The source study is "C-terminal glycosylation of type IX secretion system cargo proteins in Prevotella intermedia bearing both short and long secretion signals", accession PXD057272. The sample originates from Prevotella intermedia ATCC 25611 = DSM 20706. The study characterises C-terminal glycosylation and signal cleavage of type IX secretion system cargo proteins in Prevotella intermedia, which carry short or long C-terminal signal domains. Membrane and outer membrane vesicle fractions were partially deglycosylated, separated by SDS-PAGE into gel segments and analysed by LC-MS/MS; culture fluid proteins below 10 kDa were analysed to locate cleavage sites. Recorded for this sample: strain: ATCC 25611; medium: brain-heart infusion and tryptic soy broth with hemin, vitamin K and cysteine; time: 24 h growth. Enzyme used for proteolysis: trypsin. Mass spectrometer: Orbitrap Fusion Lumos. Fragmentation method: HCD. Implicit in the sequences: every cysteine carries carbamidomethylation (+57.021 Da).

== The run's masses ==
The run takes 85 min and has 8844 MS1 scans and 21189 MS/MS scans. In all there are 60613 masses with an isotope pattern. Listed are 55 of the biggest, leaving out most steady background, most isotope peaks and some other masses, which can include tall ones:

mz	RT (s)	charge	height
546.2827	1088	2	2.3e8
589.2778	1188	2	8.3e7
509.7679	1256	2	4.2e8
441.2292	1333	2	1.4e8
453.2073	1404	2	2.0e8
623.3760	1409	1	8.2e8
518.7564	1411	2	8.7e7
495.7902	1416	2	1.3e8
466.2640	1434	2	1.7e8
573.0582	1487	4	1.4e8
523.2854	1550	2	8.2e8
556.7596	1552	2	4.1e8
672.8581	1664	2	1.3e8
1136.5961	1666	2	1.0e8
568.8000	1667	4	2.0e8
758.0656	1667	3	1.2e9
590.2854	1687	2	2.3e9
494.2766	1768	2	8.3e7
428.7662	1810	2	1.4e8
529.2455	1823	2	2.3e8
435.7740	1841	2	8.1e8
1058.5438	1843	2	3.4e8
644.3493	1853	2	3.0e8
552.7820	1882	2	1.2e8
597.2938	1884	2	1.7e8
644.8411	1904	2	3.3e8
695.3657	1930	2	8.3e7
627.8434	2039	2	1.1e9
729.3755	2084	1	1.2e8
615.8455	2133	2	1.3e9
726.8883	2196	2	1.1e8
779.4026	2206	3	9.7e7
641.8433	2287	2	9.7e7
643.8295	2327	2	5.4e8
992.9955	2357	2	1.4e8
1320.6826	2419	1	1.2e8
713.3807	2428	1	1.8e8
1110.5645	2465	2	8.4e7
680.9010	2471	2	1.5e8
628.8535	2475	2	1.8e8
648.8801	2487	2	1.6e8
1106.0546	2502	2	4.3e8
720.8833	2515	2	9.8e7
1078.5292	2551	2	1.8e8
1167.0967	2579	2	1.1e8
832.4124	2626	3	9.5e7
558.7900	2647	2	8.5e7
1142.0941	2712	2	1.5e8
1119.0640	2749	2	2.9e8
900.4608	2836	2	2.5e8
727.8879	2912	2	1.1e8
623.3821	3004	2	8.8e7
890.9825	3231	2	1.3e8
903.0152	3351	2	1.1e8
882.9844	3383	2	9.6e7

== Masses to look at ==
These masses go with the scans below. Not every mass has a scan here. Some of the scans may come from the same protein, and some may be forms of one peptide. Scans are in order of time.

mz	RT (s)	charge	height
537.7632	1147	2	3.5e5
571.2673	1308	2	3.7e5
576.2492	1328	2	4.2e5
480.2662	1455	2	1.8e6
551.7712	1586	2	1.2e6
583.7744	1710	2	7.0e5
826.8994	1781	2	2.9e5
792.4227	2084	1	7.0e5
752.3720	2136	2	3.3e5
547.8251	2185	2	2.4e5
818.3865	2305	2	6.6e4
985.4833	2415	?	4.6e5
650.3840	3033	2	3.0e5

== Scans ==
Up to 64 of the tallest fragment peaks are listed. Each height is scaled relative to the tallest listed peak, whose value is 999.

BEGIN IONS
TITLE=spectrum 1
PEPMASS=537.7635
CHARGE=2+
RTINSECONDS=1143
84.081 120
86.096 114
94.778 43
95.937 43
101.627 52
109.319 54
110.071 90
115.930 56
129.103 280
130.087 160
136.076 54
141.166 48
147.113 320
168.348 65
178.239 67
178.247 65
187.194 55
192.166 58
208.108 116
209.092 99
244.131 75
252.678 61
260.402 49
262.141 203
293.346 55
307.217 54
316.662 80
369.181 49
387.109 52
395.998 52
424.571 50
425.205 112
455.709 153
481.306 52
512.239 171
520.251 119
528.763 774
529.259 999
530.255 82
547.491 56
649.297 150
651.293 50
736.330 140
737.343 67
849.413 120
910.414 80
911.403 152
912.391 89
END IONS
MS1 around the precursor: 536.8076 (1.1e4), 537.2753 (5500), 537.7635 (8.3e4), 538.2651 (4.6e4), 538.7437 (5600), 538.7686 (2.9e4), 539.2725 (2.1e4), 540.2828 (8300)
Explained peaks: immonium K-NH3 84.081 | immonium L/I 86.096 | immonium H 110.071 | y1-H2O 129.103 | y1-NH3 130.087 | immonium Y 136.076 | y1 147.113 | b2-H2O 208.108 | b2-NH3 209.092 | y2-H2O 244.131 | y2 262.141 | b6-H2O²⁺ 316.662 | y3 425.205 | b8-H2O²⁺ 455.709 | y4 512.239 | precursor-H2O²⁺ 528.763 | precursor-NH3²⁺ 529.259 | y5 649.297 | y6 736.330 | y7 849.413 | b8-H2O 910.414
Candidate: QPLSHSYDK
Estimated confidence: very high, 99%
Source protein: alpha-L-fucosidase (CTI18_08645, A0A2G8ICW9)

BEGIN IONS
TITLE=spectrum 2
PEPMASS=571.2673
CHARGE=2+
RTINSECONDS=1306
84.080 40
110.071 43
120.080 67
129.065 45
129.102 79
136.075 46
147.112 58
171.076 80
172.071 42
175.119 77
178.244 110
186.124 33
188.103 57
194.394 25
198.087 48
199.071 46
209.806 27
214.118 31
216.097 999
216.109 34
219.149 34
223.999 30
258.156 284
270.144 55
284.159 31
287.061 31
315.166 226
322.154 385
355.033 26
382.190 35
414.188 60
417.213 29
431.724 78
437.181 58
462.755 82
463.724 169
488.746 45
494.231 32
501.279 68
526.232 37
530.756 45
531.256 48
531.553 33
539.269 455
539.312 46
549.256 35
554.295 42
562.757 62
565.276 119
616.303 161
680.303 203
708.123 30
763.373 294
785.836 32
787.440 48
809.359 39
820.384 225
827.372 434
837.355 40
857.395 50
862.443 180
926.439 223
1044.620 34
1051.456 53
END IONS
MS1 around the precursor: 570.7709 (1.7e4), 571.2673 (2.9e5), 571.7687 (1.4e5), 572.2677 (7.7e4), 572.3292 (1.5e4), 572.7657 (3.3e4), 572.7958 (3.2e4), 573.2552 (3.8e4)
Explained peaks: immonium K-NH3 84.080 | immonium F 120.080 | y1 175.119 | NV-CO internal 186.124 | a2 188.103 | b2-H2O 198.087 | b2-NH3 199.071 | NV internal 214.118 | b2 216.097 | y2-CH4SO 258.156 | b3 315.166 | y2 322.154 | y6-CH4SO²⁺ 382.190 | y6²⁺ 414.188 | y7-CH4SO²⁺ 431.724 | y3 437.181 | y7²⁺ 463.724 | y4-CH4SO 501.279 | precursor-CH4SO²⁺ 539.269 | precursor-NH3²⁺ 562.757 | y4 565.276 | y5-CH4SO 616.303 | y5 680.303 | y6-CH4SO 763.373 | y6-H2O 809.359 | b7 820.384 | y6 827.372 | y7-CH4SO 862.443 | y7 926.439
Candidate: TNVFDKDM(ox)R
Estimated confidence: very high, 99%
Source protein: Aldose 1-epimerase (PIOMA14_I_0049, A0A0S3UGN6)

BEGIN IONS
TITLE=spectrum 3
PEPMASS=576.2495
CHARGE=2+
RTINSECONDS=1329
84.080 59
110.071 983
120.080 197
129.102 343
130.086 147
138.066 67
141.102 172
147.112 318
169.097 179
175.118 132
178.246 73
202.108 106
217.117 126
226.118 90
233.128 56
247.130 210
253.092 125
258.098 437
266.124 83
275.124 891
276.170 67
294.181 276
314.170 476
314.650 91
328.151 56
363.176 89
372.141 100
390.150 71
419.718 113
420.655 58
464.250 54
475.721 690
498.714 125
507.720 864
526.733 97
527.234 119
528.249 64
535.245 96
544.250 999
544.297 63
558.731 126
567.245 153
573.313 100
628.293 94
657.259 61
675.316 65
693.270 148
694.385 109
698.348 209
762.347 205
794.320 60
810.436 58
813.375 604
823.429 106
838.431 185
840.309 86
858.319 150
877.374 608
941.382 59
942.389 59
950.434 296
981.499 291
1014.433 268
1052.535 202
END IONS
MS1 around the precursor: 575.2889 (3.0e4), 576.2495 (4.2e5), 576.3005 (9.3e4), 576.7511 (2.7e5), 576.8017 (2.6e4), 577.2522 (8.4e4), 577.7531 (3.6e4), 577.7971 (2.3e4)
Explained peaks: immonium K-NH3 84.080 | immonium H 110.071 | immonium F 120.080 | y1-H2O 129.102 | y1-NH3 130.086 | y1 147.112 | a2 247.130 | HD internal 253.092 | b2 275.124 | y2-H2O 276.170 | y2 294.181 | b3-H2O 372.141 | b3 390.150 | b7-H2O²⁺ 420.655 | y4-CH4SO 464.250 | y8-CH4SO²⁺ 475.721 | y8-H2O²⁺ 498.714 | y8²⁺ 507.720 | y4 528.249 | precursor-CH4SO²⁺ 544.250 | precursor-H2O²⁺ 567.245 | y5 675.316 | b6-H2O 693.270 | y6-CH4SO 698.348 | y6 762.347 | b7-CH4SO 794.320 | y7-CH4SO 813.375 | b7-H2O 840.309 | b7 858.319 | y7 877.374 | b8-CH4SO 941.382 | b8-CH4SO isotope 942.389 | y8-CH4SO 950.434 | y8 1014.433
Candidate: HHDSFSM(ox)FK
Estimated confidence: very high, 99%
Source protein: alpha-L-fucosidase (CTI18_08645, A0A2G8ICW9)

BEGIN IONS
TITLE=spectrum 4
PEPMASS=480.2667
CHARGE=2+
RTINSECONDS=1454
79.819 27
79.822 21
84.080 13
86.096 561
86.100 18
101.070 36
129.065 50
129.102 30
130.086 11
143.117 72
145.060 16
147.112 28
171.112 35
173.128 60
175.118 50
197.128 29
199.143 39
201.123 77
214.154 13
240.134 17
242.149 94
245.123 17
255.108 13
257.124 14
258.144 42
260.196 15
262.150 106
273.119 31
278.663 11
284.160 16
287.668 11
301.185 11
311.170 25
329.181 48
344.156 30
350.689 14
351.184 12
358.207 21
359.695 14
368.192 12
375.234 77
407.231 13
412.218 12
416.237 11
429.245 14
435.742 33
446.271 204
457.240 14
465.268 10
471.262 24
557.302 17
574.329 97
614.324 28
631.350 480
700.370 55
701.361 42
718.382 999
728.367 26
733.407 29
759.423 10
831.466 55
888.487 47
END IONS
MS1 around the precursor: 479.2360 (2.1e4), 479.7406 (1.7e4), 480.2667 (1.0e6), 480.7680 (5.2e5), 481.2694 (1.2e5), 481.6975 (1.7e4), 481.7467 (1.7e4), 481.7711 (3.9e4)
Explained peaks: immonium L/I 86.096 | a2 101.070 | b2 129.065 | GL-CO internal 143.117 | SG internal 145.060 | GL internal 171.112 | LS-CO internal 173.128 | y1 175.118 | LS internal 201.123 | a3 214.154 | GLS-H2O internal 240.134 | b3 242.149 | y2-NH3 245.123 | SGQ-H2O internal 255.108 | GQA internal 257.124 | GLS internal 258.144 | y2 262.150 | SGQ internal 273.119 | y5-H2O²⁺ 278.663 | y5²⁺ 287.668 | a4 301.185 | b4-H2O 311.170 | b4 329.181 | SGQA internal 344.156 | y7-H2O²⁺ 350.689 | y7-NH3²⁺ 351.184 | y3-NH3 358.207 | y7²⁺ 359.695 | b5-H2O 368.192 | y3 375.234 | y8-H2O²⁺ 407.231 | y8²⁺ 416.237 | y4-NH3 429.245 | y9-H2O²⁺ 435.742 | y4 446.271 | precursor-H2O²⁺ 471.262 | y5-NH3 557.302 | y5 574.329 | y6-NH3 614.324 | y6 631.350 | y7-H2O 700.370 | y7-NH3 701.361 | y7 718.382 | y8 831.466 | y9 888.487
Candidate: AGLSGQAISR
Estimated confidence: very high, 99%
Source protein: alpha-L-fucosidase (CTI18_08645, A0A2G8ICW9)

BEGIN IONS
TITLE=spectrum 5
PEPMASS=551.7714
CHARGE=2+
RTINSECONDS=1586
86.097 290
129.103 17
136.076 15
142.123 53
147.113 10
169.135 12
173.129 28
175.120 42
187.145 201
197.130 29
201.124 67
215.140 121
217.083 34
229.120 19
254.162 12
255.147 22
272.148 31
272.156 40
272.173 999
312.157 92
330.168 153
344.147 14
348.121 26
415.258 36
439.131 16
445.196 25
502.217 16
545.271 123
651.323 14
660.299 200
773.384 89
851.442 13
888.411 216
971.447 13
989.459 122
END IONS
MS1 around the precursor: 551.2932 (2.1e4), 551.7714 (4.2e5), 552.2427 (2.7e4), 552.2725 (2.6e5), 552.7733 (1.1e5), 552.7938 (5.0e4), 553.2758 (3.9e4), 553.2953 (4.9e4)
Explained peaks: none made
Candidate: no reliable match

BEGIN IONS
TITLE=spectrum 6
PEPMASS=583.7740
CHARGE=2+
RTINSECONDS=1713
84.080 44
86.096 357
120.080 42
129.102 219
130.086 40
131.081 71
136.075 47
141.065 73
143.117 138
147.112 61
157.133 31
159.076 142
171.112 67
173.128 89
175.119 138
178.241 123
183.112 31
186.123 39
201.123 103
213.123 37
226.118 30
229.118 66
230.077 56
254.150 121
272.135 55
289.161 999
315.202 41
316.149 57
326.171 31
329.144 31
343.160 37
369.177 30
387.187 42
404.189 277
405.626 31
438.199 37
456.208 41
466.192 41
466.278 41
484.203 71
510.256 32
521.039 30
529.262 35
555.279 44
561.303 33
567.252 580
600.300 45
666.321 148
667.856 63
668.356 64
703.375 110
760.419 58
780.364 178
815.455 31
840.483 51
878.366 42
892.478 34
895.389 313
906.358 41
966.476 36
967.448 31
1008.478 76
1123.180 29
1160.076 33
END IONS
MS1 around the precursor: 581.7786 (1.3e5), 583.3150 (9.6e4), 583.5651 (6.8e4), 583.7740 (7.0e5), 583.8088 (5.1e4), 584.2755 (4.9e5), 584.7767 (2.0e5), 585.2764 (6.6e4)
Explained peaks: none made
Candidate: not identified

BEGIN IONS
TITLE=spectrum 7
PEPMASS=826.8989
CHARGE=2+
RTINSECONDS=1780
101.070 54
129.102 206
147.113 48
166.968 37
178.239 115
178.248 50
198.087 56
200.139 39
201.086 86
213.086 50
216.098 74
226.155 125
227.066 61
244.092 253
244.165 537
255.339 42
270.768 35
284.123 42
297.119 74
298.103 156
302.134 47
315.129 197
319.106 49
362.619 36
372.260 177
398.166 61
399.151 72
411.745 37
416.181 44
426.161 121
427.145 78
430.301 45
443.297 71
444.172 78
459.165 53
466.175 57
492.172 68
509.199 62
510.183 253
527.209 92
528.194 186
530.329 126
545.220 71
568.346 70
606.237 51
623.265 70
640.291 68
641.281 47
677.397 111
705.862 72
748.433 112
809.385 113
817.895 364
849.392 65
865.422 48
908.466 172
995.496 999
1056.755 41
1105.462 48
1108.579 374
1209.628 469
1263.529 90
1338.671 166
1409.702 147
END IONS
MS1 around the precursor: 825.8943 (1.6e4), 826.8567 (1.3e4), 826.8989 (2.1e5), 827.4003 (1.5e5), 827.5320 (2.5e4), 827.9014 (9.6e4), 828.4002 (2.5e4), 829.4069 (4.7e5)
Explained peaks: a1 101.070 | y1-H2O 129.102 | y1 147.113 | AK internal 200.139 | AE internal 201.086 | a2 216.098 | y2-H2O 226.155 | b2-NH3 227.066 | b2 244.092 | y2 244.165 | AET-H2O internal 284.123 | b3-H2O 297.119 | b3-NH3 298.103 | AET internal 302.134 | b3 315.129 | SCA internal 319.106 | y3 372.260 | b4-H2O 426.161 | b4-NH3 427.145 | y4 443.297 | b4 444.172 | SCAF internal 466.175 | b5-H2O 527.209 | b5-NH3 528.194 | y5 530.329 | b5 545.220 | b6-H2O 640.291 | b6-NH3 641.281 | y6 677.397 | y7 748.433 | precursor-H2O²⁺ 817.895 | y8 908.466 | y9 995.496 | b10-H2O 1105.462 | y10 1108.579 | y11 1209.628 | b12-H2O 1263.529 | y12 1338.671 | y13 1409.702
Candidate: QDAETISCAFSAKPK
Estimated confidence: very high, 99%
Source protein: alpha-L-fucosidase (CTI18_08645, A0A2G8ICW9)

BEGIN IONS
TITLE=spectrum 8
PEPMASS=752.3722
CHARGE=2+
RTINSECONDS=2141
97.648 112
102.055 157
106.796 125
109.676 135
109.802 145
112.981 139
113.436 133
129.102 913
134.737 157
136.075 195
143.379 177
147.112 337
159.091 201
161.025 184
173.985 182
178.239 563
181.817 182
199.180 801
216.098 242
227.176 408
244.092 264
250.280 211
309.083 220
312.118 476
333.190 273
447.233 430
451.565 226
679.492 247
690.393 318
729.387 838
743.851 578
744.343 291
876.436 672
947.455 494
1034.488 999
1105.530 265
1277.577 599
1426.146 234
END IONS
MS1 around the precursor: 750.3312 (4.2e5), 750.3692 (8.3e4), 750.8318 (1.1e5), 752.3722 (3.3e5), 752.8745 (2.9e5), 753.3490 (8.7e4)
Explained peaks: immonium E 102.055 | y1-H2O 129.102 | y1 147.112 | immonium W 159.091 | a2 199.180 | NE-CO internal 216.098 | b2 227.176 | NE internal 244.092 | y2 333.190 | y3 447.233 | precursor-NH3²⁺ 743.851 | y8 947.455 | y9 1034.488 | y11 1277.577
Candidate: ILNESASDNINWK
Estimated confidence: very high, 99%
Source protein: Adhesin (CTM62_01385, A0A2D3L4L0)

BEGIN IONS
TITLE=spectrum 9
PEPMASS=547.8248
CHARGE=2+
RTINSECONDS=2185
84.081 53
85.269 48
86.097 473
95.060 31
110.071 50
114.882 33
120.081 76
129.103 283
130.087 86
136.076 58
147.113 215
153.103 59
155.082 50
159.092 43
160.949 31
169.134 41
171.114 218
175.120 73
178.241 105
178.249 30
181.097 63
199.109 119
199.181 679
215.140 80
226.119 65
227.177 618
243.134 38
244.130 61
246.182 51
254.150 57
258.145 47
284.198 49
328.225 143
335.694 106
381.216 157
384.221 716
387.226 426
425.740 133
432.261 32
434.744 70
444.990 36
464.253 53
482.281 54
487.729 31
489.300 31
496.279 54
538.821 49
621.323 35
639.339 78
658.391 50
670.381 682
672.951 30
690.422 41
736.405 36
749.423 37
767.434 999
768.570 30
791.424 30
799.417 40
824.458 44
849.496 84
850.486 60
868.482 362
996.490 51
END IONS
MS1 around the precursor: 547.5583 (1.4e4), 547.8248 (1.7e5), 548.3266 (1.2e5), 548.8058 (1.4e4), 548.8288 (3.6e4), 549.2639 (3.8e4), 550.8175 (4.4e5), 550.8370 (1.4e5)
Explained peaks: immonium K-NH3 84.081 | immonium L/I 86.097 | y1-H2O 129.103 | y1-NH3 130.087 | y1 147.113 | TP-CO internal 171.114 | TP-H2O internal 181.097 | TP internal 199.109 | a2 199.181 | LT internal 215.140 | b2 227.177 | b3 328.225 | y6²⁺ 335.694 | PPSV internal 381.216 | y7²⁺ 384.221 | y3 387.226 | y8-H2O²⁺ 425.740 | y8²⁺ 434.744 | y9-H2O²⁺ 482.281 | precursor-H2O²⁺ 538.821 | PPSVPE(me) internal 621.323 | y6 670.381 | b7-H2O 690.422 | y7-H2O 749.423 | y7 767.434 | y8 868.482
Candidate: LLTPPSVPE(me)K
Estimated confidence: moderate, 75%
Source protein: a variant or close relative of alpha-L-fucosidase (CTI18_08645, A0A2G8ICW9), if the peptide is right

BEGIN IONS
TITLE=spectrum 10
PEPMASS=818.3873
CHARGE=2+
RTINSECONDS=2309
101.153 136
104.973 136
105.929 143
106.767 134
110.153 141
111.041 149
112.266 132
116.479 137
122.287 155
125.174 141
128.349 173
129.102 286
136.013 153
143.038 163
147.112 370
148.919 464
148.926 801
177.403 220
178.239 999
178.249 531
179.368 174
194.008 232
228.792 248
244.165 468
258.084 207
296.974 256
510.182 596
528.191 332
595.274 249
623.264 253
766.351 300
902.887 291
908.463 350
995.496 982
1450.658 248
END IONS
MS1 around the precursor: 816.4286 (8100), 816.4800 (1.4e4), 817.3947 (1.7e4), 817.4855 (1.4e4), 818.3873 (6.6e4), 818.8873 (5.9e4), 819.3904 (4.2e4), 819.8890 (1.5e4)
Compared with scan 7, the neutral mass is about 17.02 Da lighter. Shared peaks include scan 7's y1, y2, y8 and y9. Moved by the same mass: that scan's b5 to 528.191.
Explained peaks: y1-H2O 129.102 | y1 147.112 | y2 244.165 | b5-H2O 510.182 | b5 528.191 | b6-H2O 623.264 | y8 908.463 | y9 995.496
Candidate: (pyro)-QDAETISCAFSAKPK
Estimated confidence: high, 90%
Source protein: alpha-L-fucosidase (CTI18_08645, A0A2G8ICW9)

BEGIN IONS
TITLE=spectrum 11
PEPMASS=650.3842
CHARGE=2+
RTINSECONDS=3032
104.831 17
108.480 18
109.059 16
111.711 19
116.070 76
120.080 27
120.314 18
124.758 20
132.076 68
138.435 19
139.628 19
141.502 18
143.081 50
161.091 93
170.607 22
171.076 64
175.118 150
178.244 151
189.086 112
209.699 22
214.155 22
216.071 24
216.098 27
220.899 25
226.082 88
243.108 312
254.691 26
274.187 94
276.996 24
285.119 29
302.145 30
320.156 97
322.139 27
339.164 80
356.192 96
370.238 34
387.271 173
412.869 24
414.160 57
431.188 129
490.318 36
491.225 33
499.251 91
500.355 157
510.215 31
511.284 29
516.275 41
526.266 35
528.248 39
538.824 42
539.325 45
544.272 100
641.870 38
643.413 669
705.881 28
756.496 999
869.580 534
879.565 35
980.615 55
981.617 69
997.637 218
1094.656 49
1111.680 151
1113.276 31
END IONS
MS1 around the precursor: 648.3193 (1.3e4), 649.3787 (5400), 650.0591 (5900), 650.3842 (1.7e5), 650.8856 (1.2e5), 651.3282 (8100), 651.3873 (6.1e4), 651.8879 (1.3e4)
Explained peaks: a2 161.091 | b2-H2O 171.076 | y1 175.118 | b2 189.086 | TN internal 216.098 | NQ internal 243.108 | y2 274.187 | b3-H2O 285.119 | NQL internal 356.192 | y3 387.271 | b4-NH3 414.160 | b4 431.188 | y8-H2O²⁺ 490.318 | y4 500.355 | a5 516.275 | b5-H2O 526.266 | b5 544.272 | precursor-NH3²⁺ 641.870 | y5 643.413 | y6 756.496 | y7 869.580 | y8-NH3 980.615 | y8 997.637 | y9-NH3 1094.656 | y9 1111.680
Candidate: STNQLIE(me)LLVR
Estimated confidence: high, 90%
Source protein: alpha-L-fucosidase (CTI18_08645, A0A2G8ICW9)

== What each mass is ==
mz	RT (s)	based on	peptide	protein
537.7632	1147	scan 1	QPLSHSYDK	alpha-L-fucosidase (A0A2G8ICW9)
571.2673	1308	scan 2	TNVFDKDM(ox)R	Aldose 1-epimerase (A0A0S3UGN6)
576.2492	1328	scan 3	HHDSFSM(ox)FK	alpha-L-fucosidase (A0A2G8ICW9)
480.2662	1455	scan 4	AGLSGQAISR	alpha-L-fucosidase (A0A2G8ICW9)
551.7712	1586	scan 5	unknown	-
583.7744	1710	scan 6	unknown	-
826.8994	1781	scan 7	QDAETISCAFSAKPK	alpha-L-fucosidase (A0A2G8ICW9)
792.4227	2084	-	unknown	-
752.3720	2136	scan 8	ILNESASDNINWK	Adhesin (A0A2D3L4L0)
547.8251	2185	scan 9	LLTPPSVPE(me)K (uncertain)	a variant or close relative of alpha-L-fucosidase (A0A2G8ICW9), if the peptide is right
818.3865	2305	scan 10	(pyro)-QDAETISCAFSAKPK	alpha-L-fucosidase (A0A2G8ICW9)
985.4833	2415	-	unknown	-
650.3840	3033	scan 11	STNQLIE(me)LLVR	alpha-L-fucosidase (A0A2G8ICW9)

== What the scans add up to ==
- Scans 1, 3, 4, 7, 10 and 11: 5 peptides of alpha-L-fucosidase (CTI18_08645, A0A2G8ICW9). These scans cover residues 124-132, 282-291, 315-325, 397-411 and 420-428 of its 452 residues. Scan 9 may belong here too.